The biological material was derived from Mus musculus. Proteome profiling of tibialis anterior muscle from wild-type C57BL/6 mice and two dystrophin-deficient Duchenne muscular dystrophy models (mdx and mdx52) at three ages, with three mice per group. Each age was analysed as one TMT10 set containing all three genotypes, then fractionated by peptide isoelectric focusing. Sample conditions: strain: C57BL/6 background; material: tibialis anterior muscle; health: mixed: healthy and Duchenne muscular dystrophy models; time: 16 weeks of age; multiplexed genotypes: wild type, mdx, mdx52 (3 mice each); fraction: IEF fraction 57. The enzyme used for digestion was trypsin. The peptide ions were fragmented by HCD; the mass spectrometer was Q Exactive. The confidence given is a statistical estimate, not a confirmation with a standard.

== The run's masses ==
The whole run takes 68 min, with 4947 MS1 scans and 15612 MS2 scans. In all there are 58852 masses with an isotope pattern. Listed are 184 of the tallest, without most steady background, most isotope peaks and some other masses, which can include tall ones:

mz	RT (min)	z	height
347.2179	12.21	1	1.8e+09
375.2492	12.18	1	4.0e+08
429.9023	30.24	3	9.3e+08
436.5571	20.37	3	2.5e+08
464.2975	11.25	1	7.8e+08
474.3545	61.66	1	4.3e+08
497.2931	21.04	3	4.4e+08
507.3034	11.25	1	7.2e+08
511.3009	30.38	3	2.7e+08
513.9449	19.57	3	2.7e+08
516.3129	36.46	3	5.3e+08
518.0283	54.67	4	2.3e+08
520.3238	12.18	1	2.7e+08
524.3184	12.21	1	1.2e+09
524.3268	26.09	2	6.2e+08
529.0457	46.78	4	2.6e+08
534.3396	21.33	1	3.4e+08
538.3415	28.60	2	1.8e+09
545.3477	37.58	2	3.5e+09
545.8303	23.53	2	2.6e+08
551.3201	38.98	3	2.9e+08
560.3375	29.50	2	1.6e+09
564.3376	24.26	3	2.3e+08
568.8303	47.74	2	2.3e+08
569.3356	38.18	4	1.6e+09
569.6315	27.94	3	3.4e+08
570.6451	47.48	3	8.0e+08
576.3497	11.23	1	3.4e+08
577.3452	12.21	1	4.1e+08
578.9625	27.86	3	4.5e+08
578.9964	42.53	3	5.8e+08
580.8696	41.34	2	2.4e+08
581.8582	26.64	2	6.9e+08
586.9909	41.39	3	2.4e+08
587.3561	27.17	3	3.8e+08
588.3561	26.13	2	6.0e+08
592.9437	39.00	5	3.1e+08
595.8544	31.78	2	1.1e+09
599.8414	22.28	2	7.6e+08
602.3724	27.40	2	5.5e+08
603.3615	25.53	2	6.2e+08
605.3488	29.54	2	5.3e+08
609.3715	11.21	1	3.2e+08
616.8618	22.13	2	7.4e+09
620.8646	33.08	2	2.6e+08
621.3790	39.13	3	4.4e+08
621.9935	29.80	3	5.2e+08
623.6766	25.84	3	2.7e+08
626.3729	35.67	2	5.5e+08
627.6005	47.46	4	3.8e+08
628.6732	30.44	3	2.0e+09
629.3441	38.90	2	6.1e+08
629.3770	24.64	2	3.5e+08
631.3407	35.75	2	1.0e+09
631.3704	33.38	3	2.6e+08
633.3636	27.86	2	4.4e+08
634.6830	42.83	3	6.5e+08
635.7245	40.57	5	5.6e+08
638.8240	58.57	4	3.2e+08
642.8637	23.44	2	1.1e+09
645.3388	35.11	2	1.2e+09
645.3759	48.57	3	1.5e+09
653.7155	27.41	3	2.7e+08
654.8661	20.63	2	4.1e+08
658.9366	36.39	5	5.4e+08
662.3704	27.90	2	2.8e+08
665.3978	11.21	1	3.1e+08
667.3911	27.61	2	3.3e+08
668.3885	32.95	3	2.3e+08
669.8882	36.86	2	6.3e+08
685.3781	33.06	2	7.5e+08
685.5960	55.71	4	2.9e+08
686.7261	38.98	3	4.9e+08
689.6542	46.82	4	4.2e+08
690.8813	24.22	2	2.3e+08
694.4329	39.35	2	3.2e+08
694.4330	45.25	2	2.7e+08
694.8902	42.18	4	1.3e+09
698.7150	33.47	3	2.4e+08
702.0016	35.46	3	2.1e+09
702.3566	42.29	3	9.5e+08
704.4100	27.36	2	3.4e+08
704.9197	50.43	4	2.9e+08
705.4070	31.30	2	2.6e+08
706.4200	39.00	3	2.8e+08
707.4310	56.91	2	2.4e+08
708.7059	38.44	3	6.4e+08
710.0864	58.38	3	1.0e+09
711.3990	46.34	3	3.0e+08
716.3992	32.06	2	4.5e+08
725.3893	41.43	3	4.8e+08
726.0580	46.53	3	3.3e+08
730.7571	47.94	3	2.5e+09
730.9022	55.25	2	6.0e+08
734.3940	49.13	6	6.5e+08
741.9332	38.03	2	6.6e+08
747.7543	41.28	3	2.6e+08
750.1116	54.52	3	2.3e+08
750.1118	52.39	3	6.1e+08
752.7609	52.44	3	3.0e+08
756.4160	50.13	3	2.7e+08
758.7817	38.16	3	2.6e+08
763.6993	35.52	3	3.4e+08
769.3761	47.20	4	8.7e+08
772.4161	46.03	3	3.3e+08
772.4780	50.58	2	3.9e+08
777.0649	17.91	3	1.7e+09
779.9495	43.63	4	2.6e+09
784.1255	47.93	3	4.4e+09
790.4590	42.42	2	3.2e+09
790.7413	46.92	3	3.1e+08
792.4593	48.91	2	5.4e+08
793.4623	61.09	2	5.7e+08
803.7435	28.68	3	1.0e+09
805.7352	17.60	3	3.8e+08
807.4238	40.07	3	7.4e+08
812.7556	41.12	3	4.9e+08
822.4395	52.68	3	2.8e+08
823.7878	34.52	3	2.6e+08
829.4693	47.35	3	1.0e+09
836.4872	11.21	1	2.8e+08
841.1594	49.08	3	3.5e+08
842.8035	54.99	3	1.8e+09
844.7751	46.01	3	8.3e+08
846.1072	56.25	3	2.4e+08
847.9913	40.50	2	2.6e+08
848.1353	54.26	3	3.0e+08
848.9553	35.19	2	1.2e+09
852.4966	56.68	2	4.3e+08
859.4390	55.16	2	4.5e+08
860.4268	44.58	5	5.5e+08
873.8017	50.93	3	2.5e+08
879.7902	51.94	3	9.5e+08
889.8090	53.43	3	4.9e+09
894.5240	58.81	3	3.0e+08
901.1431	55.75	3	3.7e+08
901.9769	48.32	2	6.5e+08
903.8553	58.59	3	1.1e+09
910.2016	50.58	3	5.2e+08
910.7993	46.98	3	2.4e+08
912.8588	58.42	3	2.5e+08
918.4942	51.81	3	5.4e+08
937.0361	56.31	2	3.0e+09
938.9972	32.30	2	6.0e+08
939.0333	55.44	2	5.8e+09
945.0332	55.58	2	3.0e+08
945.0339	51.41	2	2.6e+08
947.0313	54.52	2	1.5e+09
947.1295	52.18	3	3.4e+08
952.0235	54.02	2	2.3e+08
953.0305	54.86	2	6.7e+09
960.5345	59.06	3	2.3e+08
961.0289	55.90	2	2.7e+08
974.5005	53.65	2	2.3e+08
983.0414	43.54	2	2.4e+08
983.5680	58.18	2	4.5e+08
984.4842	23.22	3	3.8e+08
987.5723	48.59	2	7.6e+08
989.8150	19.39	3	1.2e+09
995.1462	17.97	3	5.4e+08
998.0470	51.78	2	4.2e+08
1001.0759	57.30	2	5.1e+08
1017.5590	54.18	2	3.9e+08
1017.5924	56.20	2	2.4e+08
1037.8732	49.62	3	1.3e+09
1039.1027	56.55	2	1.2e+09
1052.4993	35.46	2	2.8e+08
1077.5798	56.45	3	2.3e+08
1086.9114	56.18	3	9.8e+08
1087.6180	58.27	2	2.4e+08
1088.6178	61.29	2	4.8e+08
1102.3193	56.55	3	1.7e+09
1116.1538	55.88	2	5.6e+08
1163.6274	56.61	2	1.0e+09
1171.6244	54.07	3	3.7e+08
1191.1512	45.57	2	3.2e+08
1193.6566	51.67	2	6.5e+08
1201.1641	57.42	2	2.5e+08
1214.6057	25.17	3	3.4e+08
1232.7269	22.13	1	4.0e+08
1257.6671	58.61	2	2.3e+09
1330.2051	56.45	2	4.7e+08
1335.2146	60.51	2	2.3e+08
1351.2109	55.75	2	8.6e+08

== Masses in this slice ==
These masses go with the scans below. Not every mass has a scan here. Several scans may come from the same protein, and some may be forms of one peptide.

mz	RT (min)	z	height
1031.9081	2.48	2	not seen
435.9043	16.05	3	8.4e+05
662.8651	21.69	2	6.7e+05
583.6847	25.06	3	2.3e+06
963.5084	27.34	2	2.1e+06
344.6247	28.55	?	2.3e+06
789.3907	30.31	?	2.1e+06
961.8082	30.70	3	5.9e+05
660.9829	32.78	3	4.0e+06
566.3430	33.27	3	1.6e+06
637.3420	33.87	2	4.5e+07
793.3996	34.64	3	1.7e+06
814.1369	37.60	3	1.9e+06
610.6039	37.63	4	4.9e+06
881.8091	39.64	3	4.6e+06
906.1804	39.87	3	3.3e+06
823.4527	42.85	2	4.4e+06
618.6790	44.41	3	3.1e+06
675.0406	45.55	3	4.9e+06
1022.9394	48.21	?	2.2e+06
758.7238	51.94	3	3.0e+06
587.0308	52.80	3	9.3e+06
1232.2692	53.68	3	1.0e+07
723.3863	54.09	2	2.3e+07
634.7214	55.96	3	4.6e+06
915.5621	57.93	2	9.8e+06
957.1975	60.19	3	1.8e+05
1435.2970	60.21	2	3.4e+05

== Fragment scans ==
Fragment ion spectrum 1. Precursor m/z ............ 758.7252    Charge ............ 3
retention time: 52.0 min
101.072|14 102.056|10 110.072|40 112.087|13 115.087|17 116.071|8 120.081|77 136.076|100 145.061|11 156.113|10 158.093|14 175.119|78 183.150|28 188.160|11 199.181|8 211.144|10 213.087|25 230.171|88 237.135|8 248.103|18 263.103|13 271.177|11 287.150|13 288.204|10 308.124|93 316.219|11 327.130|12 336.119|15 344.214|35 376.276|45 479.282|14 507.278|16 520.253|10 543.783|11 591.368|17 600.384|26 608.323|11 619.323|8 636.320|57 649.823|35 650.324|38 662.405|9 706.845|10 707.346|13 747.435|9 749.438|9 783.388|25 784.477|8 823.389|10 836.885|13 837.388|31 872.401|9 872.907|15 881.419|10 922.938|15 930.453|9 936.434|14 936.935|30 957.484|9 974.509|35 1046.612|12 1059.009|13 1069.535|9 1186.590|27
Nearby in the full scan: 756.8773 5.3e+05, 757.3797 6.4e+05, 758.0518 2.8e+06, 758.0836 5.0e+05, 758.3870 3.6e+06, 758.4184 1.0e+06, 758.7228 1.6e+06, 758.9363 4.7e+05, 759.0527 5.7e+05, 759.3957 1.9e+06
Peak identities: 175.12 y1 +R; 288.20 y2 +I; 600.38 y5 +AQL; 974.51 y8 +NME; 1186.59 y10 +PD; 344.21 b1 +[TMT6plex]-N; 507.28 b2 +Y; 636.32 b3 +E; 783.39 b4 +F; 930.45 b5 +F; 543.78 b6^2 +R; 649.82 b8^2 +PD; 706.85 b9^2 +N; 836.89 b11^2 +ME; 872.40 b12^2 +A; 936.43 b13^2 +Q; 158.09 y1-17; 271.18 y2-17; 957.48 y8-17; 1069.54 b6-17; 316.22 a1; 479.28 a2; 608.32 a3; 213.09 int. PD; 327.13 int. PDN; 101.07 Q immonium; 102.06 E immonium; 112.09 R-17 immonium; 120.08 F immonium; 136.08 Y immonium; 230.17 cleaved tag; 650.32 b8^2 13C; 707.35 b9^2 13C; 837.39 b11^2 13C; 872.91 b12^2 13C; 936.94 b13^2 13C
Candidate: [TMT6plex]-NYEFFRPDNMEAQLIR picked at isotope +2
Reliability: fairly high, 90%
From: 6-phosphofructo-2-kinase/fructose-2,6-bisphosphatase 1 (Pfkfb1, P70266)

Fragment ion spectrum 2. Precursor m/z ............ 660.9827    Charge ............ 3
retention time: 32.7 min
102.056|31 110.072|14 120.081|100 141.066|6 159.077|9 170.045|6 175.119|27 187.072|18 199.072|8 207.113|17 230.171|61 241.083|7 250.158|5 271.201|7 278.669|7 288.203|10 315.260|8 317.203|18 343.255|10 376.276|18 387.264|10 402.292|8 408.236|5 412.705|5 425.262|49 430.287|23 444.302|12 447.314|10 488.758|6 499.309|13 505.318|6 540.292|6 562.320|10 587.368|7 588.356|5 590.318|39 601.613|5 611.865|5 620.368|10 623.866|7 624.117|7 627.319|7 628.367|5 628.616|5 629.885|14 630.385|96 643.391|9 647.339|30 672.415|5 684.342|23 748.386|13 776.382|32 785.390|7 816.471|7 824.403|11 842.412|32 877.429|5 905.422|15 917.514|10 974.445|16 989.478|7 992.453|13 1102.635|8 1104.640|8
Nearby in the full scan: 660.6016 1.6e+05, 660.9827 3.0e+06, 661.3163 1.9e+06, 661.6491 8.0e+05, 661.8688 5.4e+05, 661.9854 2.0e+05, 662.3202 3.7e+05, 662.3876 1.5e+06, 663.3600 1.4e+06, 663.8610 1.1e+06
Peak identities: 175.12 y1 +R; 288.20 y2 +I; 425.26 y3 +H; 540.29 y4 +D; 627.32 y5 +S; 684.34 y6 +G; 785.39 y7 +T; 842.41 y8 +G; 989.48 y9 +F; 317.20 b1 +[TMT6plex]-S; 430.29 b2 +L; 590.32 b3 +C[Carbamidomethyl]; 647.34 b4 +G; 776.38 b5 +E; 905.42 b6 +E; 992.45 b7 +S; 408.24 y3-17; 824.40 y8-18; 412.71 y8-18^2; 974.45 b7-18; 402.29 a2; 562.32 a3; 748.39 a5; 877.43 a6; 141.07 int. GT-18; 159.08 int. GT; 187.07 int. GE; 102.06 E immonium; 110.07 H immonium; 120.08 F immonium; 230.17 cleaved tag
Candidate: [TMT6plex]-SLC[Carbamidomethyl]GEESFGTGSDHIR
Reliability: high, 99%
From: Phosphoglucomutase-1 (Pgm1, Q9D0F9) (or a close relative)

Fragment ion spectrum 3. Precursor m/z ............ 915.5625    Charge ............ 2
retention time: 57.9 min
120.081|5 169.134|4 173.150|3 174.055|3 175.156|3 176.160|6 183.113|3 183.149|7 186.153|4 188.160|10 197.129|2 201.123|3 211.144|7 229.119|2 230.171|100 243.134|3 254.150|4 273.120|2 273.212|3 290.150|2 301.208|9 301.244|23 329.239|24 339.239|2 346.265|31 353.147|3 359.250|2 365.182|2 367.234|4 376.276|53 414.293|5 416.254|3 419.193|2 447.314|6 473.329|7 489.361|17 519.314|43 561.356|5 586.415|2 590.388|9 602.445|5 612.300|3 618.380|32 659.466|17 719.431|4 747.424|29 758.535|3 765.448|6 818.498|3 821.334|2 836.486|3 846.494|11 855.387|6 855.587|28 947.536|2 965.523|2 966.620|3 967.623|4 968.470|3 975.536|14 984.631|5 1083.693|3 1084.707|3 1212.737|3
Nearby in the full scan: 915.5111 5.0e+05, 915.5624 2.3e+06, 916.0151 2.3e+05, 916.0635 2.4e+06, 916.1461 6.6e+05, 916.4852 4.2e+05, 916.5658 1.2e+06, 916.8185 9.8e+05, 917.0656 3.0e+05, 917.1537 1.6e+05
Peak identities: 376.28 y1 +K[TMT6plex]; 489.36 y2 +L; 602.45 y3 +L; 659.47 y4 +G; 758.54 y5 +V; 855.59 y6 +P; 984.63 y7 +E; 1083.69 y8 +V; 1212.74 y9 +E; 329.24 b1 +[TMT6plex]-V; 519.31 b2 +W[Trp->Kynurenin]; 618.38 b3 +V; 747.42 b4 +E; 846.49 b5 +V; 975.54 b6 +E; 359.25 y1-17; 966.62 y7-18; 301.24 a1; 590.39 a3; 719.43 a4; 818.50 a5; 947.54 a6; 169.13 int. PV-28; 197.13 int. PV; 201.12 int. VE-28; 229.12 int. VE; 254.15 int. PVG; 290.15 int. W[Trp->Kynurenin]V; 367.23 int. PVGL; 419.19 int. W[Trp->Kynurenin]VE; 230.17 cleaved tag
Candidate: [TMT6plex]-VW[Trp->Kynurenin]VEVEPVGLLK[TMT6plex]
Reliability: fairly high, 90%
From: Cell surface glycoprotein MUC18 (Mcam, Q8R2Y2)

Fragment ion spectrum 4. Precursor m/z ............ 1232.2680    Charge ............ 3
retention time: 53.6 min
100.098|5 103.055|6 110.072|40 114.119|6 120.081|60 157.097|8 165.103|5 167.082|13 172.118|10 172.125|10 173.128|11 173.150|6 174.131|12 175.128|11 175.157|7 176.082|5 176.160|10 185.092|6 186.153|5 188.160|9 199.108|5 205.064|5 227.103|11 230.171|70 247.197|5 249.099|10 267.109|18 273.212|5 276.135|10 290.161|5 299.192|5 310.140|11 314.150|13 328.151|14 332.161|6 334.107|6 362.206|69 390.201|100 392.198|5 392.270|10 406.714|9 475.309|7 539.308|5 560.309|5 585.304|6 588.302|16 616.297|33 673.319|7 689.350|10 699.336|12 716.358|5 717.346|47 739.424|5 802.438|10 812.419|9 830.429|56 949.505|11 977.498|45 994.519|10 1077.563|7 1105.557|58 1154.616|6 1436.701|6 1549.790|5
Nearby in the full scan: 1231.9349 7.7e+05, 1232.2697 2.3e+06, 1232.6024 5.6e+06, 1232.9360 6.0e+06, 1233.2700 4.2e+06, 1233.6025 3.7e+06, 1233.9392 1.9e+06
Peak identities: 539.31 y2 +M[Dioxidation]K[TMT6plex]; 739.42 y4 +SI; 390.20 b1 +[TMT6plex]-C[Carbamidomethyl]; 616.30 b3 +PE; 717.35 b4 +T; 830.43 b5 +L; 977.50 b6 +F; 1105.56 b7 +Q; 1436.70 b10 +PSF; 1549.79 b11 +I; 699.34 b4-18; 812.42 b5-18; 362.21 a1; 588.30 a3; 689.35 a4; 802.44 a5; 949.51 a6; 1077.56 a7; 157.10 int. PS-28; 167.08 int. PS-18; 185.09 int. PS; 199.11 int. PE-28; 205.06 int. GM[Oxidation]; 227.10 int. PE; 249.10 int. HE-18; 267.11 int. HE; 276.14 int. FQ; 310.14 int. PET-18; 314.15 int. PSF-18; 328.15 int. PET; 332.16 int. PSF; 334.11 int. GM[Oxidation]E; 716.36 int. PETLFQ; 110.07 H immonium; 120.08 F immonium; 230.17 cleaved tag
Candidate: [TMT6plex]-C[Carbamidomethyl]PETLFQPSFIGM[Oxidation]ESAGIHETTYNSIM[Dioxidation]K[TMT6plex]
Reliability: very low, 35%
From: Actin, alpha skeletal muscle (Acta1, P68134) (or a close relative), if the peptide is right

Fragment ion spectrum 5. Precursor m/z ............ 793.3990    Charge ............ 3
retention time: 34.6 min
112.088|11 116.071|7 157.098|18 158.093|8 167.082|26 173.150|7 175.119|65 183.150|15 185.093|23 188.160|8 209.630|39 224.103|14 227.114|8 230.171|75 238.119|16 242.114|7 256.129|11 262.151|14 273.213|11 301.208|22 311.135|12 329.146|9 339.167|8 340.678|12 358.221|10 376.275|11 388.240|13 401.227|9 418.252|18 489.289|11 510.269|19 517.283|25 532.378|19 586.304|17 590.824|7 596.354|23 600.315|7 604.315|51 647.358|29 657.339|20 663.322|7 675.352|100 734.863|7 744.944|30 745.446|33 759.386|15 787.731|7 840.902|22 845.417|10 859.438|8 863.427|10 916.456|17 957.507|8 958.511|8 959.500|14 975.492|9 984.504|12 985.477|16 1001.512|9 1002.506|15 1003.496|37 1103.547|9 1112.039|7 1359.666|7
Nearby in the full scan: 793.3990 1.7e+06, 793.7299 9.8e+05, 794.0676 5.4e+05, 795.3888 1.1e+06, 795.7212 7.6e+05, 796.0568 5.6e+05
Peak identities: 175.12 y1 +R; 418.25 y3 +SR; 209.63 y3^2; 340.68 y5^2 +FD; 510.27 y8^2 +PLE; 301.21 b1 +[TMT6plex]-A; 388.24 b2 +S; 517.28 b3 +E; 604.32 b4 +S; 675.35 b5 +A; 859.44 b7 +PS; 916.46 b8 +G; 1003.50 b9 +S; 1359.67 b13; 158.09 y1-17; 401.23 y3-17; 663.32 y5-17; 1001.51 y8-18; 1002.51 y8-17; 1103.55 y9-17; 586.30 b4-18; 657.34 b5-18; 985.48 b9-18; 273.21 a1; 489.29 a3; 647.36 a5; 975.49 a9; 787.73 p-17^3; 157.10 int. PS-28; 167.08 int. PS-18; 185.09 int. PS; 224.10 int. PSG-18; 238.12 int. SAP-18; 242.11 int. PSG; 256.13 int. SAP; 329.15 int. PSGS; 112.09 R-17 immonium; 230.17 cleaved tag
Candidate: [TMT6plex]-ASESAPSGSPSATPLEFDSRR
Reliability: high, 99%
From: Isoform 2 of Eukaryotic translation initiation factor 4 gamma 3 (Eif4g3, Q80XI3-2) (or a close relative)

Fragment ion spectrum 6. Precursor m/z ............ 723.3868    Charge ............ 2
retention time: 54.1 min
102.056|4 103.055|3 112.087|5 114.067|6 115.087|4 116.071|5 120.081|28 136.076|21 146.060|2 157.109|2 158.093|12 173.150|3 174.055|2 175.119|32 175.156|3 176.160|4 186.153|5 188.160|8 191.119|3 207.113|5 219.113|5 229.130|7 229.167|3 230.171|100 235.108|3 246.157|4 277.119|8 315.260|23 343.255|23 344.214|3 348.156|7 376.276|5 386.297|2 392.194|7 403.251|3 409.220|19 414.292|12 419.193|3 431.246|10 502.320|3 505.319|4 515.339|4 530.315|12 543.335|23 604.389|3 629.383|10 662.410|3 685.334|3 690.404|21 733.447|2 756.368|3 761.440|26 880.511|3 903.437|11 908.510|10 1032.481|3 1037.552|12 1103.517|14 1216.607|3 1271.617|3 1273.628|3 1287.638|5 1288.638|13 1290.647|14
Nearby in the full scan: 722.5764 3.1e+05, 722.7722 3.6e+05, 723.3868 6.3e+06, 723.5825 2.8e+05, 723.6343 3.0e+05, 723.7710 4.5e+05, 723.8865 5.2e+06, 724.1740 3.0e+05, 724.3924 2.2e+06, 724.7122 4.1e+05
Peak identities: 175.12 y1 +R; 246.16 y2 +A; 409.22 y3 +Y; 685.33 y5 +FE; 756.37 y6 +A; 903.44 y7 +F; 1032.48 y8 +E; 1103.52 y9 +A; 343.26 b1 +[TMT6plex]-I; 414.29 b2 +A; 543.34 b3 +E; 690.40 b4 +F; 761.44 b5 +A; 908.51 b6 +F; 1037.55 b7 +E; 157.11 y1-18; 158.09 y1-17; 229.13 y2-17; 392.19 y3-17; 315.26 a1; 386.30 a2; 515.34 a3; 662.41 a4; 733.45 a5; 880.51 a6; 191.12 int. FA-28; 207.11 int. YA-28; 219.11 int. FA; 235.11 int. YA; 277.12 int. EF; 348.16 int. AEF; 419.19 int. AEFA; 102.06 E immonium; 112.09 R-17 immonium; 120.08 F immonium; 136.08 Y immonium; 230.17 cleaved tag
Candidate: [TMT6plex]-IAEFAFEYAR
Reliability: high, 99%
From: Isocitrate dehydrogenase [NAD] subunit alpha, mitochondrial (Idh3a, Q9D6R2)

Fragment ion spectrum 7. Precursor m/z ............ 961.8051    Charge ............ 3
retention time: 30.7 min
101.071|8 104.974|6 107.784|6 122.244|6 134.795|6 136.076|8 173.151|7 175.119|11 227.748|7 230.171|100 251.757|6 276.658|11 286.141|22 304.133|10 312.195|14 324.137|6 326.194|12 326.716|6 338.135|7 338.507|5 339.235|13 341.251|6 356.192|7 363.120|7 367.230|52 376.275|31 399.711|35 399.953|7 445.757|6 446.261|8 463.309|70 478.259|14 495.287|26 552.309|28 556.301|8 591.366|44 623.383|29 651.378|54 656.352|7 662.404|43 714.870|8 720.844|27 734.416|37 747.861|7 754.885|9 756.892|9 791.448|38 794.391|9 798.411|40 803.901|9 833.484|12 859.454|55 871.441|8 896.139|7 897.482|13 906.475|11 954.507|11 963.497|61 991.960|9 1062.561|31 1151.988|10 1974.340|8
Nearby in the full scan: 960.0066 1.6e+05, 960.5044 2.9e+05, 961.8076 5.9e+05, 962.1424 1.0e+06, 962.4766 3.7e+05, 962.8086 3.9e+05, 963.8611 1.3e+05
Peak identities: 376.28 y1 +K[TMT6plex]; 463.31 y2 +S; 591.37 y3 +Q; 662.40 y4 +A; 791.45 y5 +E; 906.48 y6 +D; 963.50 y7 +G; 1062.56 y8 +V; 304.13 int. GVM[Oxidation]; 101.07 Q immonium; 136.08 Y immonium; 230.17 cleaved tag
Candidate: [Acetyl]-HQGVM[Oxidation]VGM[Oxidation]GQK[TMT6plex]DSYVGDEAQSK[TMT6plex]
Reliability: fairly high, 90%
From: Actin, alpha skeletal muscle (Acta1, P68134) (or a close relative)

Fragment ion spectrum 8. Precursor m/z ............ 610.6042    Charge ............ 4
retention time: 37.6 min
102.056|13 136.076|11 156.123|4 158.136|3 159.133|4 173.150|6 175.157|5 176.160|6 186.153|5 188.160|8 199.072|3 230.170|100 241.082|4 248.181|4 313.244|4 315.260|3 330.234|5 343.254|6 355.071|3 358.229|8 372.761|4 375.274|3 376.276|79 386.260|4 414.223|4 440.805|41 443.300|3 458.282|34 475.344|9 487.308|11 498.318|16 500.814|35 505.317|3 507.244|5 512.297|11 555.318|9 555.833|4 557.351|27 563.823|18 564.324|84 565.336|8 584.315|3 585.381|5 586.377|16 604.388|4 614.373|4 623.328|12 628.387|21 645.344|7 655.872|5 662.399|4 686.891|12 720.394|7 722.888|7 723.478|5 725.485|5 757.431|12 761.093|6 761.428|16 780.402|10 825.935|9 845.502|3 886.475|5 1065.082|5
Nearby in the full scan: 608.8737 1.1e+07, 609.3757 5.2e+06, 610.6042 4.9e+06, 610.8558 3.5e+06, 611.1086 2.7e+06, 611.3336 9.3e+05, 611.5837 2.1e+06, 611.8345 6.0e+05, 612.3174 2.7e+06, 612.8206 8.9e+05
Peak identities: 376.28 y1 +K[TMT6plex]; 440.81 y3^2 +FK[TMT6plex]; 498.32 y4^2 +D; 555.83 y5^2 +D; 655.87 y7^2 +AE; 720.39 y8^2 +E; 358.23 b1 +[TMT6plex]-Q; 443.30 b4^2 +GK[TMT6plex]L; 500.81 b5^2 +D; 565.34 b6^2 +E; 722.89 b9^2 +AED; 780.40 b10^2 +D; 825.94 y10-17^2; 330.23 a1; 586.38 int. K[TMT6plex]LD; 102.06 E immonium; 230.17 cleaved tag
Candidate: [TMT6plex]-QGK[TMT6plex]LDEAEDDFK[TMT6plex]K[TMT6plex]
Reliability: high, 99%
From: DnaJ homolog subfamily C member 3 (Dnajc3, Q91YW3)

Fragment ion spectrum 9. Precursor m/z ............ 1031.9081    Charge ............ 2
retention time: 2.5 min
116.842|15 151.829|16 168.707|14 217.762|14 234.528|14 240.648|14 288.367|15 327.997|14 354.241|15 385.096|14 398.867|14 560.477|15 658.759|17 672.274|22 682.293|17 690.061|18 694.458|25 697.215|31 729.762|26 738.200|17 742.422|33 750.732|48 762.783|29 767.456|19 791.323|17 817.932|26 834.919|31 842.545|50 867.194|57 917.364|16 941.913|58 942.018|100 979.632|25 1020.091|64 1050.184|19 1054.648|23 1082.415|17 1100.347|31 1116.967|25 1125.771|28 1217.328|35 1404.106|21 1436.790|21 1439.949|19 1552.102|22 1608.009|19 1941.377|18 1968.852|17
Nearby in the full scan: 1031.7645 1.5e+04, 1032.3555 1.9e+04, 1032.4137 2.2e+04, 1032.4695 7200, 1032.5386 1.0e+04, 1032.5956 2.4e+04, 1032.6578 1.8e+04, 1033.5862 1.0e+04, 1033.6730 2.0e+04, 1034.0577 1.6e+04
Peak identities: -
Candidate: unknown

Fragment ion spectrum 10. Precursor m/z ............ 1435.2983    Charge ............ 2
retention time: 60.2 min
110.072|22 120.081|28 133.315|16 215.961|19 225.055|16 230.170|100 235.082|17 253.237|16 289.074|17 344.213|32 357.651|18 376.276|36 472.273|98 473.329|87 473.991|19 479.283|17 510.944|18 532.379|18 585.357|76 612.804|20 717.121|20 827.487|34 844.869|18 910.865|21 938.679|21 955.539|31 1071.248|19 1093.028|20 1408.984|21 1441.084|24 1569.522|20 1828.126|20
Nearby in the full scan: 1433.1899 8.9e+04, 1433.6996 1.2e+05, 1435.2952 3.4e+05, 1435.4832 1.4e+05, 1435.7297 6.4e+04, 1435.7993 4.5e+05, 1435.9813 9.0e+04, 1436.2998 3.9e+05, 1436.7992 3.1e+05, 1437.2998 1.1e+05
Peak identities: 376.28 y1 +K[TMT6plex]; 473.33 y2 +P; 344.21 b1 +[TMT6plex]-N; 472.27 b2 +Q; 585.36 b3 +L; 827.49 b5 +LE; 955.54 b6 +Q; 120.08 F immonium; 230.17 cleaved tag
Candidate: [TMT6plex]-NQLLEQFPGIEPWLNQIM[Oxidation]PK[TMT6plex]
Reliability: fairly high, 90%
From: Malignant T-cell-amplified sequence 1 (Mcts1, Q9DB27)

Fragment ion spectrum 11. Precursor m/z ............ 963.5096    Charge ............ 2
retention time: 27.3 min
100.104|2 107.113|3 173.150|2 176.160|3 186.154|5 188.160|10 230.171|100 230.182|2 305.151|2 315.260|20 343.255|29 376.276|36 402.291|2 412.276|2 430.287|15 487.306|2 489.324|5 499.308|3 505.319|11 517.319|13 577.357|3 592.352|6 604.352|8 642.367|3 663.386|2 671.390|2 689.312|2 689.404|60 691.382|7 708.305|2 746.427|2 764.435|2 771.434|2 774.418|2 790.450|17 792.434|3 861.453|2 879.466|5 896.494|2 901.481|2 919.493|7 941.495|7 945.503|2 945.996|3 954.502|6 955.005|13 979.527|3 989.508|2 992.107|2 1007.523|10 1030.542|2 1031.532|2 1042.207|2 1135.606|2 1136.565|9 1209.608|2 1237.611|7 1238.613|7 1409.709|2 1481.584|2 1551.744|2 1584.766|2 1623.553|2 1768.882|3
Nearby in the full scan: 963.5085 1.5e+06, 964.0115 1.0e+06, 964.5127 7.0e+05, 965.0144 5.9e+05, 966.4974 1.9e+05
Peak identities: 376.28 y1 +K[TMT6plex]; 505.32 y2 +E; 592.35 y3 +S; 689.40 y4 +P; 790.45 y5 +T; 919.49 y6 +E; 1409.71 y11; 343.26 b1 +[TMT6plex]-L; 430.29 b2 +S; 517.32 b3 +S; 604.35 b4 +S; 691.38 b5 +S; 792.43 b6 +T; 879.47 b7 +S; 1007.52 b8 +Q; 1136.57 b9 +E; 1237.61 b10 +T; 487.31 y2-18; 671.39 y4-18; 901.48 y6-18; 412.28 b2-18; 499.31 b3-18; 774.42 b6-18; 861.45 b7-18; 989.51 b8-18; 315.26 a1; 402.29 a2; 489.32 a3; 663.39 a5; 764.44 a6; 979.53 a8; 954.50 p-18^2; 955.01 p-17^2; 230.17 cleaved tag; 1238.61 b10 13C
Candidate: [TMT6plex]-LSSSSTSQETPSEK[TMT6plex]
Reliability: high, 99%
From: Protein FAM210A (Fam210a, Q8BGY7)

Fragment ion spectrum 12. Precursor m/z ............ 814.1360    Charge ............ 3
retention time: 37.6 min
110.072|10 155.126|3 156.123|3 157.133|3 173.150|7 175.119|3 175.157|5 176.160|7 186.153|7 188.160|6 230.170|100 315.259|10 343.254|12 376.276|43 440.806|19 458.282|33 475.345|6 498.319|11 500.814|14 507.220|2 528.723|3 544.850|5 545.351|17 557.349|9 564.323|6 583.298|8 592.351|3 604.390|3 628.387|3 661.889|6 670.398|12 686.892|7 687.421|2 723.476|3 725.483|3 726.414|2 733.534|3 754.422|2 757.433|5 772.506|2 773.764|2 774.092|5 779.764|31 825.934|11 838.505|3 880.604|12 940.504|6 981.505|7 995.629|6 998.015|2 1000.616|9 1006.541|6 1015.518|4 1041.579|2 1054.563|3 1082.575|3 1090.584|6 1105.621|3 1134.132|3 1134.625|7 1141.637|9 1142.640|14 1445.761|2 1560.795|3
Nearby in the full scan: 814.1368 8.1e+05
Peak identities: 376.28 y1 +K[TMT6plex]; 733.53 y2 +K[TMT6plex]; 880.60 y3 +F; 440.81 y3^2; 995.63 y4 +D; 498.32 y4^2; 1041.58 y12^2; 772.51 b3 +[TMT6plex]-QGK[TMT6plex]; 1000.62 b5 +LD; 500.81 b5^2; 825.93 y10-17^2; 230.17 cleaved tag
Candidate: [TMT6plex]-QGK[TMT6plex]LDEAEDDFK[TMT6plex]K[TMT6plex] picked at isotope +1
Reliability: high, 99%
From: DnaJ homolog subfamily C member 3 (Dnajc3, Q91YW3)

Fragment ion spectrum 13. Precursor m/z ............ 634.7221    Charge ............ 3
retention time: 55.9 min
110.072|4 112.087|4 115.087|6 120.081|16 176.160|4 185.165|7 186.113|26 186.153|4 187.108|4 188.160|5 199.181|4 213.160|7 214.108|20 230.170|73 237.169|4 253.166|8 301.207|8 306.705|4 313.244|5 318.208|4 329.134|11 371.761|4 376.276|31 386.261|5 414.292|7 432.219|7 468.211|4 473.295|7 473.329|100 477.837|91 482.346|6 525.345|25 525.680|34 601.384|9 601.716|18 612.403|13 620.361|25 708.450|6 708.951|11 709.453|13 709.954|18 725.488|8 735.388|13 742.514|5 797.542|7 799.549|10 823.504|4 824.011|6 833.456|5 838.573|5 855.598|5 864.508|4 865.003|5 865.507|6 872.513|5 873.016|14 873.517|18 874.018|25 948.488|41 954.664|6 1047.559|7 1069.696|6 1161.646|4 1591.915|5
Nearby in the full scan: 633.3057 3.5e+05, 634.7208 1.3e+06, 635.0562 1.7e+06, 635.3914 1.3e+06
Peak identities: 376.28 y1 +K[TMT6plex]; 473.33 y2 +P; 237.17 y2^2; 742.51 y4 +LR; 371.76 y4^2; 855.60 y5 +L; 954.66 y6 +V; 477.84 y6^2; 1069.70 y7 +D; 833.46 b4; 948.49 b5 +D; 1047.56 b6 +V; 612.40 y3-17; 306.71 y3-17^2; 725.49 y4-17; 838.57 y5-17; 185.17 int. VL-28; 213.16 int. VL; 482.35 int. VLLR; 112.09 R-17 immonium; 120.08 F immonium; 230.17 cleaved tag
Candidate: [TMT6plex]-LDFK[Succinyl]DVLLRPK[TMT6plex]
Reliability: fairly high, 90%
From: GMP reductase 1 (Gmpr, Q9DCZ1) (or a close relative)

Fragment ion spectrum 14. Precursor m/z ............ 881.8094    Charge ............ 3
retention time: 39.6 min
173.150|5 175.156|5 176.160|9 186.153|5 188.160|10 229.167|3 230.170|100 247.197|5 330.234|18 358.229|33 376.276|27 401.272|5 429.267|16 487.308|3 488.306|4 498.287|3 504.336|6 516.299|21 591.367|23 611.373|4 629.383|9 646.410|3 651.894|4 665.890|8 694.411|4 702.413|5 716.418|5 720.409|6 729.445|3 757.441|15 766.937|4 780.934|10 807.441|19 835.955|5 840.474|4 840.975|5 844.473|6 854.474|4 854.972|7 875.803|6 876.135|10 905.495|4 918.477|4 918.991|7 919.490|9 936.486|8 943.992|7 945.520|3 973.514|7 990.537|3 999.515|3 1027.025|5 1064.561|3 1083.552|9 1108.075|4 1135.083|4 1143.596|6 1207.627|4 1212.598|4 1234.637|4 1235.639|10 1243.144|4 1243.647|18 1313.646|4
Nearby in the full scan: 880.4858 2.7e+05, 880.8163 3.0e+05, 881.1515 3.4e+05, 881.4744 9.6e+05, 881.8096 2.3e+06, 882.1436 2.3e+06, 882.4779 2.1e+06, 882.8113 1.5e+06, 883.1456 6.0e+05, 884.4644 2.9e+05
Peak identities: 376.28 y1 +K[TMT6plex]; 504.34 y2 +Q; 591.37 y3 +S; 720.41 y4 +E; 807.44 y5 +S; 936.49 y6 +E; 1083.55 y7 +F; 1212.60 y8 +E; 1313.65 y9 +T; 835.96 y10^2 +K[TMT6plex]; 943.99 y12^2 +SE; 1064.56 y14^2 +LQ; 1108.08 y15^2 +S; 1143.60 y16^2 +A; 358.23 b1 +[TMT6plex]-Q; 429.27 b2 +A; 516.30 b3 +S; 629.38 b4 +L; 757.44 b5 +Q; 844.47 b6 +S; 973.51 b7 +E; 665.89 b8^2 +K[TMT6plex]; 716.42 b9^2 +T; 780.93 b10^2 +E; 854.47 b11^2 +F; 918.99 b12^2 +E; 1027.03 b14^2 +SE; 487.31 y2-17; 918.48 y6-18; 999.52 y13-17^2; 1135.08 y16-17^2; 498.29 b3-18; 611.37 b4-18; 330.23 a1; 401.27 a2; 488.31 a3; 729.45 a5; 945.52 a7; 875.80 p-18^3; 876.14 p-17^3; 230.17 cleaved tag; 854.97 b11^2 13C; 919.49 b12^2 13C
Candidate: [TMT6plex]-QASLQSEK[TMT6plex]TEFESESQK[TMT6plex]
Reliability: high, 99%
From: Melanoma inhibitory activity protein 2 (Mia2, Q91ZV0)

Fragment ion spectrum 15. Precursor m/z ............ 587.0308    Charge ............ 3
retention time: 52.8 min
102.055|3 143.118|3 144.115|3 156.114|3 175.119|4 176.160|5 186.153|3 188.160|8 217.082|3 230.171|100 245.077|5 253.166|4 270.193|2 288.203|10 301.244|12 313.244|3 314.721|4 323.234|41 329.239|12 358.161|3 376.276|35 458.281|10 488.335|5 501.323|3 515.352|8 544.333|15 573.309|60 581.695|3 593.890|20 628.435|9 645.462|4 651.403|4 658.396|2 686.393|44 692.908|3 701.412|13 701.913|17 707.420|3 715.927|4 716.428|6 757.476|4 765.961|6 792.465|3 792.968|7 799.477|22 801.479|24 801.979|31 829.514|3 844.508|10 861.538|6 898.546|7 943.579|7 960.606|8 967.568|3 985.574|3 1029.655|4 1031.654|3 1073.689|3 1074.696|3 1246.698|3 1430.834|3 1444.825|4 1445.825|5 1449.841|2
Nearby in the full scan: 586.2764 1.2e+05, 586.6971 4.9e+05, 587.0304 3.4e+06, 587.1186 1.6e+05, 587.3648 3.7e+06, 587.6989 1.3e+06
Peak identities: 376.28 y1 +K[TMT6plex]; 645.46 y3 +LR; 323.23 y3^2; 861.54 y5 +SE; 960.61 y6 +V; 1073.69 y7 +I; 593.89 y8^2 +L; 651.40 y9^2 +D; 1430.83 y10 +E; 715.93 y10^2; 329.24 b1 +[TMT6plex]-V; 458.28 b2 +E; 573.31 b3 +D; 686.39 b4 +L; 799.48 b5 +I; 898.55 b6 +V; 985.57 b7 +S; 515.35 y2-17; 628.44 y3-17; 314.72 y3-17^2; 757.48 y4-17; 844.51 y5-17; 943.58 y6-17; 967.57 b7-18; 301.24 a1; 658.40 a4; 217.08 int. SE; 245.08 int. ED; 270.19 int. LR; 358.16 int. EDL; 102.06 E immonium; 230.17 cleaved tag; 716.43 y10^2 13C; 1074.70 y7 13C
Candidate: [TMT6plex]-VEDLIVSELRK[TMT6plex]
Reliability: high, 99%
From: Inositol monophosphatase 2 (Impa2, Q91UZ5)

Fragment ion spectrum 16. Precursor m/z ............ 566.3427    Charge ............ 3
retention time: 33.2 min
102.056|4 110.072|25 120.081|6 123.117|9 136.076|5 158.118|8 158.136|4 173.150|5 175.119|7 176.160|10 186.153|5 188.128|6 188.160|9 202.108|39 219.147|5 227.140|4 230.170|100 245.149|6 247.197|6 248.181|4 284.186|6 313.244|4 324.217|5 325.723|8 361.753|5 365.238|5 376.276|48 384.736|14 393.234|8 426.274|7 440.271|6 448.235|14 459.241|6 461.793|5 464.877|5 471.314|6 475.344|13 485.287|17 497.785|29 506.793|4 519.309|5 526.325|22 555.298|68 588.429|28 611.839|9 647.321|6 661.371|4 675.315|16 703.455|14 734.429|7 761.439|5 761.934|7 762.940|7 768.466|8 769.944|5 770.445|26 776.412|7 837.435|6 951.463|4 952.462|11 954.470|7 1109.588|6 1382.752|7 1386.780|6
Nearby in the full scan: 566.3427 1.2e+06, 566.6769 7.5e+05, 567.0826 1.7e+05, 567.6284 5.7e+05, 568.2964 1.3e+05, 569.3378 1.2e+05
Peak identities: 376.28 y1 +K[TMT6plex]; 475.34 y2 +V; 588.43 y3 +L; 703.46 y4 +D; 393.23 b1 +[TMT6plex]-Y; 440.27 b3^2 +K[TMT6plex]E; 497.79 b4^2 +D; 1109.59 b5 +D; 555.30 b5^2; 611.84 b6^2 +L; 661.37 b7^2 +V; 365.24 a1; 102.06 E immonium; 136.08 Y immonium; 230.17 cleaved tag
Candidate: [TMT6plex]-YK[TMT6plex]EDDLVK[TMT6plex]
Reliability: high, 99%
From: Mechanosensitive cation channel TMEM63B (Tmem63b, Q3TWI9)

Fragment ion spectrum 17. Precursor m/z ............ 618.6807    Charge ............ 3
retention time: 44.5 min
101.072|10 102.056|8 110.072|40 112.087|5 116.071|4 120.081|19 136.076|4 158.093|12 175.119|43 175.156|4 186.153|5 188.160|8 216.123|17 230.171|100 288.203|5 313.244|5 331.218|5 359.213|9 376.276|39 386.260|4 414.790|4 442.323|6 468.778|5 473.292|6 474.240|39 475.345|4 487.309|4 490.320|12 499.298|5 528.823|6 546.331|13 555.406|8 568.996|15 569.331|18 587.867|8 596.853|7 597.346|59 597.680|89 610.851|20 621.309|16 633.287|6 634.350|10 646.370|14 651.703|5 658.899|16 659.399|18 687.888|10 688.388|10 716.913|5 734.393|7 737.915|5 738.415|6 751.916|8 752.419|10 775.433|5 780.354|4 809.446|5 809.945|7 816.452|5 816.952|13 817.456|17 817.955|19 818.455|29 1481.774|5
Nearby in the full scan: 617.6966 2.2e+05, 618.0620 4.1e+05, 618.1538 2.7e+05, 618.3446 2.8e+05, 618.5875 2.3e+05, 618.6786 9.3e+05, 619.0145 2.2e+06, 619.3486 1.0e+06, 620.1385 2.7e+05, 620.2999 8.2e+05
Peak identities: 175.12 y1 +R; 288.20 y2 +I; 359.21 b1 +[TMT6plex]-E; 474.24 b2 +D; 621.31 b3 +F; 734.39 b4 +I; 546.33 b5^2 +K[TMT6plex]; 610.85 b6^2 +E; 646.37 b7^2 +A; 158.09 y1-17; 499.30 y4-64; 331.22 a1; 597.35 p-64^3; 101.07 Q immonium; 102.06 E immonium; 112.09 R-17 immonium; 120.08 F immonium; 230.17 cleaved tag; 597.68 p-64^3 13C
Candidate: [TMT6plex]-EDFIK[TMT6plex]EAM[Oxidation]QIR
Reliability: high, 99%
From: Dehydrogenase/reductase SDR family member 4 (Dhrs4, Q99LB2)

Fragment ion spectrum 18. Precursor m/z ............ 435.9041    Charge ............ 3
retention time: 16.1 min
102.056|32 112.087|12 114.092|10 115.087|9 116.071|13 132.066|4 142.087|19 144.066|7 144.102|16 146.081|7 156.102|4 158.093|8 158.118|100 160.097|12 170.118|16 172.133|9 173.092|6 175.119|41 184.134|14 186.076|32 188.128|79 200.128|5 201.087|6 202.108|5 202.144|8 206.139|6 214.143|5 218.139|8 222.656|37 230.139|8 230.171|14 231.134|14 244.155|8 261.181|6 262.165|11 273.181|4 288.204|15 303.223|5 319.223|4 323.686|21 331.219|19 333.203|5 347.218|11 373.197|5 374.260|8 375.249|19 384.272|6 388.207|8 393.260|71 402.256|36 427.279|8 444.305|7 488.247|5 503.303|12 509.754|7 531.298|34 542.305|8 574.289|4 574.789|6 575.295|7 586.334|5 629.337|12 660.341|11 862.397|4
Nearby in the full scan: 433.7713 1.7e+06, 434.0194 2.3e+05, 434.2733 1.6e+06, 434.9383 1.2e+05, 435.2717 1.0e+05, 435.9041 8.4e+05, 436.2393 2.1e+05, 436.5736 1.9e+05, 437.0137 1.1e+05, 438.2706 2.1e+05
Peak identities: 175.12 y1 +R; 288.20 y2 +L; 444.31 y3 +R; 222.66 y3^2; 323.69 y5^2 +SD; 388.21 y6^2 +E; 488.25 y8^2 +AE; 331.22 b1 +[TMT6plex]-T; 402.26 b2 +A; 531.30 b3 +E; 660.34 b4 +E; 862.40 b6 +SD; 509.75 b7^2 +R; 158.09 y1-17; 427.28 y3-17; 214.14 y3-17^2; 542.31 y4-17; 629.34 y5-17; 303.22 a1; 374.26 a2; 503.30 a3; 102.06 E immonium; 112.09 R-17 immonium; 230.17 cleaved tag
Candidate: [TMT6plex]-TAEESDRLR
Reliability: high, 99%
From: Afadin (Afdn, Q9QZQ1)

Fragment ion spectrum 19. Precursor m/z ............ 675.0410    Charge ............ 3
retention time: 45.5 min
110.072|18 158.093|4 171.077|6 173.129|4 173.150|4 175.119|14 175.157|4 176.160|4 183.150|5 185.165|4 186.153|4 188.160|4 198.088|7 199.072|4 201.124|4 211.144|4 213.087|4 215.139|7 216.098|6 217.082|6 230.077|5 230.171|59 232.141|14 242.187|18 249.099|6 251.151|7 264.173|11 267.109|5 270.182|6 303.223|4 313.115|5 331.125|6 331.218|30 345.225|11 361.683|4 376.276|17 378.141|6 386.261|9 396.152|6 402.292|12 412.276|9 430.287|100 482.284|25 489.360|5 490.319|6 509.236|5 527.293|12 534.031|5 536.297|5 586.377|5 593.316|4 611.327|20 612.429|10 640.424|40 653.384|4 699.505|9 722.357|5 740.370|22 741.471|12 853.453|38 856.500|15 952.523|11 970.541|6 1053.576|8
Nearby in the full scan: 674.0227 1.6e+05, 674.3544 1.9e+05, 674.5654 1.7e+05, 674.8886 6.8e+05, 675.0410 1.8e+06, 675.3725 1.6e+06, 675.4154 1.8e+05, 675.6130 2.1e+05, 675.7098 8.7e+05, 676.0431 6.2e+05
Peak identities: 175.12 y1 +R; 232.14 y2 +G; 345.23 y3 +L; 482.28 y4 +H; 611.33 y5 +E; 740.37 y6 +E; 853.45 y7 +I; 952.52 y8 +V; 1053.58 y9 +T; 527.29 y9^2; 331.22 b1 +[TMT6plex]-T; 430.29 b2 +V; 640.42 b4 +PL; 741.47 b5 +T; 856.50 b6 +D; 970.54 b7 +N; 158.09 y1-17; 593.32 y5-18; 722.36 y6-18; 361.68 y6-18^2; 412.28 b2-18; 303.22 a1; 402.29 a2; 612.43 a4; 173.13 int. TV-28; 183.15 int. PL-28; 198.09 int. NT-18; 199.07 int. TD-18; 201.12 int. TV; 211.14 int. PL; 215.14 int. LT; 216.10 int. NT; 217.08 int. TD; 230.08 int. DN; 249.10 int. EH-18; 251.15 int. HL; 267.11 int. EH; 313.12 int. TDN-18; 331.13 int. TDN; 378.14 int. EEH-18; 396.15 int. EEH; 509.24 int. IEEH; 110.07 H immonium; 230.17 cleaved tag
Candidate: [TMT6plex]-TVPLTDNTVIEEHLGR
Reliability: high, 99%
From: Large ribosomal subunit protein uL30-like 1 (Rpl7l1, Q9D8M4)

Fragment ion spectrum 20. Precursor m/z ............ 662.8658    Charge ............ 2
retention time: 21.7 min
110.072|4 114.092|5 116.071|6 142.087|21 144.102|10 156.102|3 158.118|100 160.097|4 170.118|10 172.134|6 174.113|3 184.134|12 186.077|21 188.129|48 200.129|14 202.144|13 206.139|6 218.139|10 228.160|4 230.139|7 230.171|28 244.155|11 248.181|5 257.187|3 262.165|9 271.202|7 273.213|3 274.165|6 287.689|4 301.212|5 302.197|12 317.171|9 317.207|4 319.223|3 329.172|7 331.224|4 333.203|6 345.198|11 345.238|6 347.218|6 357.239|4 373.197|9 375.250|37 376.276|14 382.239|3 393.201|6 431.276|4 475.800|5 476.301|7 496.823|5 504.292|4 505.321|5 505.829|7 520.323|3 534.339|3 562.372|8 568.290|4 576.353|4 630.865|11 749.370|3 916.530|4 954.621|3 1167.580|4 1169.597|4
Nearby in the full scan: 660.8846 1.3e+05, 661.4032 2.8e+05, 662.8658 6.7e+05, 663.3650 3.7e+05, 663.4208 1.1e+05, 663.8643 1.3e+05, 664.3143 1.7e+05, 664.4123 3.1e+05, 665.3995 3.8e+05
Peak identities: 376.28 y1 +K[TMT6plex]; 505.32 y2 +E; 576.35 y3 +A; 393.20 b1 +[TMT6plex]-M[Dioxidation]; 749.37 b4 +VQE; 230.17 cleaved tag
Candidate: [TMT6plex]-M[Dioxidation]VQEAEK[TMT6plex]
Reliability: low, 40%
From: Heat shock cognate 71 kDa protein (Hspa8, P63017), if the peptide is right

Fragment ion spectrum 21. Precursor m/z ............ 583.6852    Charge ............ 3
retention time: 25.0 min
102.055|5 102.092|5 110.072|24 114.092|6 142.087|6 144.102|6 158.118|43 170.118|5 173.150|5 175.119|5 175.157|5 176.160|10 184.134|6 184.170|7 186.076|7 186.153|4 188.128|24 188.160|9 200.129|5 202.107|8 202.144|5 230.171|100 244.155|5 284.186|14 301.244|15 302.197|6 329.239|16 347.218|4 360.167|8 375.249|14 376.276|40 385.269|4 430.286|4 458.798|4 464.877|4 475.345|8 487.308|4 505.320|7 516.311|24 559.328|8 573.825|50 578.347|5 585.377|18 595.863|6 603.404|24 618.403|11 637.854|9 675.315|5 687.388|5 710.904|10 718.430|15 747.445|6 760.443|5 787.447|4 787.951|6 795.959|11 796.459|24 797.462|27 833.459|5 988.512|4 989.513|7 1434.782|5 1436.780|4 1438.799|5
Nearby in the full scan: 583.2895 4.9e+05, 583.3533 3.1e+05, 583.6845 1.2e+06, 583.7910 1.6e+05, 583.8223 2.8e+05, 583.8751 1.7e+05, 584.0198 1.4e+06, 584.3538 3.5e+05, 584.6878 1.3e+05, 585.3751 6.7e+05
Peak identities: 376.28 y1 +K[TMT6plex]; 475.35 y2 +V; 603.40 y3 +Q; 718.43 y4 +D; 833.46 y5 +D; 595.86 y6^2 +K[TMT6plex]; 710.90 y8^2 +TE; 329.24 b1 +[TMT6plex]-V; 430.29 b2 +T; 559.33 b3 +E; 458.80 b4^2 +K[TMT6plex]; 516.31 b5^2 +D; 573.83 b6^2 +D; 637.85 b7^2 +Q; 687.39 b8^2 +V; 301.24 a1; 102.06 E immonium; 230.17 cleaved tag
Candidate: [TMT6plex]-VTEK[TMT6plex]DDQVK[TMT6plex]
Reliability: high, 99%
From: Sorting nexin-13 (Snx13, Q6PHS6)

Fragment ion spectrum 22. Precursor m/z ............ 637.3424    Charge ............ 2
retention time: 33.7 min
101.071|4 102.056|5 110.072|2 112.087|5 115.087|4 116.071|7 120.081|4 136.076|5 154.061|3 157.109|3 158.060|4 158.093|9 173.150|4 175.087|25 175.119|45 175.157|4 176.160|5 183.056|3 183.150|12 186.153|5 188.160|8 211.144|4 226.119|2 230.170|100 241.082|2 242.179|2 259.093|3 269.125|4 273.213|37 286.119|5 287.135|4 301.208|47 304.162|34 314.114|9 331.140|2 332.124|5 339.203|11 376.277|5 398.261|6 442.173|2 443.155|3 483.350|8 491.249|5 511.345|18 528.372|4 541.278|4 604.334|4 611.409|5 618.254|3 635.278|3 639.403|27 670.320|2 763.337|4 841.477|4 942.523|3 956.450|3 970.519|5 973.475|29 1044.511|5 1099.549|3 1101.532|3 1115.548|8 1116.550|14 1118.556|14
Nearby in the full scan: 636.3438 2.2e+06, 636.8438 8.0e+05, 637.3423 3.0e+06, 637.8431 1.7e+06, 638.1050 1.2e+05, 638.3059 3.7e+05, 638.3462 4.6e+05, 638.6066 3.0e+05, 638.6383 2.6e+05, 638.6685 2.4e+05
Peak identities: 175.12 y1 +R; 304.16 y2 +E; 635.28 y4 +W[Oxidation]E; 763.34 y5 +Q; 973.48 y7 +PI; 301.21 b1 +[TMT6plex]-A; 398.26 b2 +P; 511.35 b3 +I; 639.40 b4 +Q; 841.48 b5 +W[Oxidation]; 970.52 b6 +E; 157.11 y1-18; 158.09 y1-17; 287.14 y2-17; 618.25 y4-17; 956.45 y7-17; 273.21 a1; 483.35 a3; 611.41 a4; 942.52 a6; 183.15 int. PI-28; 211.14 int. PI; 241.08 int. EE-18; 259.09 int. EE; 314.11 int. W[Oxidation]E-18; 331.14 int. QW[Oxidation]; 332.12 int. W[Oxidation]E; 339.20 int. PIQ; 541.28 int. PIQW[Oxidation]; 670.32 int. PIQW[Oxidation]E; 101.07 Q immonium; 102.06 E immonium; 112.09 R-17 immonium; 230.17 cleaved tag
Candidate: [TMT6plex]-APIQW[Oxidation]EER
Reliability: fairly high, 90%
From: Isocitrate dehydrogenase [NAD] subunit alpha, mitochondrial (Idh3a, Q9D6R2)

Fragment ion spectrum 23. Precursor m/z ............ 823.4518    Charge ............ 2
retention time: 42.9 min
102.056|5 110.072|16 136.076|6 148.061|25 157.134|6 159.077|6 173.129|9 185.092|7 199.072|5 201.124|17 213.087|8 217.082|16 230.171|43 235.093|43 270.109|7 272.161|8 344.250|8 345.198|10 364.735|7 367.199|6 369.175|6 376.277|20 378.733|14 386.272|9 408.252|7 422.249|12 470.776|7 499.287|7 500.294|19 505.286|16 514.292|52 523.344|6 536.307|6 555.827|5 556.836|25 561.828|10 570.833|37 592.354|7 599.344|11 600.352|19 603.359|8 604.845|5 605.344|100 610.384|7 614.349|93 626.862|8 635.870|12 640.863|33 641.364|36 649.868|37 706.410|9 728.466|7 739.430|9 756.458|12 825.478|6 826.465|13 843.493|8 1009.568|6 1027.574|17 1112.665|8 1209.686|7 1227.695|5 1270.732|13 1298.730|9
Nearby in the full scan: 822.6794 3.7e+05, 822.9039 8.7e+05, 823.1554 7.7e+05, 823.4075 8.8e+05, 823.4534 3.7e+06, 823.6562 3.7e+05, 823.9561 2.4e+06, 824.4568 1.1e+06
Peak identities: 148.06 y1 +E; 235.09 y2 +S; 386.27 b1 +[TMT6plex]-R; 756.46 b4 +LQE; 843.49 b5 +S; 470.78 b6^2 +P; 1027.57 b7 +S; 514.29 b7^2; 570.83 b8^2 +L; 1227.70 b9 +S; 614.35 b9^2; 1298.73 b10 +A; 649.87 b10^2; 706.41 b11^2 +L; 217.08 y2-18; 610.38 b3-17; 739.43 b4-17; 825.48 b5-18; 826.47 b5-17; 1009.57 b7-18; 505.29 b7-18^2; 561.83 b8-18^2; 1209.69 b9-18; 605.34 b9-18^2; 640.86 b10-18^2; 728.47 a4; 1270.73 a10; 159.08 int. SA; 173.13 int. SL-28; 185.09 int. SP; 201.12 int. SL; 272.16 int. LSA; 102.06 E immonium; 230.17 cleaved tag; 641.36 b10-18^2 13C
Candidate: [TMT6plex]-RLQESPSLSALSE
Reliability: high, 99%
From: Striated muscle-specific serine/threonine-protein kinase (Speg, Q62407)

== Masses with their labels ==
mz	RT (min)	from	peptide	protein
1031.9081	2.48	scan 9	unlabelled	-
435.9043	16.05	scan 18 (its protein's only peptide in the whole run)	[TMT6plex]-TAEESDRLR	Afdn (rests on one peptide)
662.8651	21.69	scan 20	[TMT6plex]-M[Dioxidation]VQEAEK[TMT6plex] (only a guess)	Hspa8, if the peptide is right
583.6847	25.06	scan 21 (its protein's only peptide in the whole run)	[TMT6plex]-VTEK[TMT6plex]DDQVK[TMT6plex]	Snx13 (rests on one peptide)
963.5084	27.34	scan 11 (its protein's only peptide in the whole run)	[TMT6plex]-LSSSSTSQETPSEK[TMT6plex]	Fam210a (rests on one peptide)
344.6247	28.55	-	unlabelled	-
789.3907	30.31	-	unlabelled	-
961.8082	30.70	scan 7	[Acetyl]-HQGVM[Oxidation]VGM[Oxidation]GQK[TMT6plex]DSYVGDEAQSK[TMT6plex]	Acta1 (or a close relative)
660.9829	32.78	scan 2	[TMT6plex]-SLC[Carbamidomethyl]GEESFGTGSDHIR	Pgm1 (or a close relative)
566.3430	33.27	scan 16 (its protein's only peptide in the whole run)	[TMT6plex]-YK[TMT6plex]EDDLVK[TMT6plex]	Tmem63b (rests on one peptide)
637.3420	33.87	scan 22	[TMT6plex]-APIQW[Oxidation]EER	Idh3a
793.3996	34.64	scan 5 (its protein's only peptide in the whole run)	[TMT6plex]-ASESAPSGSPSATPLEFDSRR	Eif4g3 (or a close relative) (rests on one peptide)
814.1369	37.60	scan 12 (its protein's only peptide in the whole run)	[TMT6plex]-QGK[TMT6plex]LDEAEDDFK[TMT6plex]K[TMT6plex] picked at isotope +1	Dnajc3 (rests on one peptide)
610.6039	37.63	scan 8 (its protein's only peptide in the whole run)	[TMT6plex]-QGK[TMT6plex]LDEAEDDFK[TMT6plex]K[TMT6plex]	Dnajc3 (rests on one peptide)
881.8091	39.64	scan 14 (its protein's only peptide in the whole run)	[TMT6plex]-QASLQSEK[TMT6plex]TEFESESQK[TMT6plex]	Mia2 (rests on one peptide)
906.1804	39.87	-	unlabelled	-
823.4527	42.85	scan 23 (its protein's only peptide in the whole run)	[TMT6plex]-RLQESPSLSALSE	Speg (rests on one peptide)
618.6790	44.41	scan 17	[TMT6plex]-EDFIK[TMT6plex]EAM[Oxidation]QIR	Dhrs4
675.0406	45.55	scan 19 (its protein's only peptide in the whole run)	[TMT6plex]-TVPLTDNTVIEEHLGR	Rpl7l1 (rests on one peptide)
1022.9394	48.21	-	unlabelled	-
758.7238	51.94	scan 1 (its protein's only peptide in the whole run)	[TMT6plex]-NYEFFRPDNMEAQLIR picked at isotope +2	Pfkfb1 (rests on one peptide)
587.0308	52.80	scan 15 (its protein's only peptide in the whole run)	[TMT6plex]-VEDLIVSELRK[TMT6plex]	Impa2 (rests on one peptide)
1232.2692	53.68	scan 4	[TMT6plex]-C[Carbamidomethyl]PETLFQPSFIGM[Oxidation]ESAGIHETTYNSIM[Dioxidation]K[TMT6plex] (only a guess)	Acta1 (or a close relative), if the peptide is right
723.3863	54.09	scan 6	[TMT6plex]-IAEFAFEYAR	Idh3a
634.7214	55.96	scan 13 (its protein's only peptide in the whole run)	[TMT6plex]-LDFK[Succinyl]DVLLRPK[TMT6plex]	Gmpr (or a close relative) (rests on one peptide)
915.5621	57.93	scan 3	[TMT6plex]-VW[Trp->Kynurenin]VEVEPVGLLK[TMT6plex]	Mcam
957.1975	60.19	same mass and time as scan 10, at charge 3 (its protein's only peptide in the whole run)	[TMT6plex]-NQLLEQFPGIEPWLNQIM[Oxidation]PK[TMT6plex]	Mcts1 (rests on one peptide)
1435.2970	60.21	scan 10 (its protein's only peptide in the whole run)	[TMT6plex]-NQLLEQFPGIEPWLNQIM[Oxidation]PK[TMT6plex]	Mcts1 (rests on one peptide)

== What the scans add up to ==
- Scans 6 and 22: 2 peptides of Isocitrate dehydrogenase [NAD] subunit alpha, mitochondrial (Idh3a, Q9D6R2). These scans cover residues 59-66 and 179-188 of its 366 residues.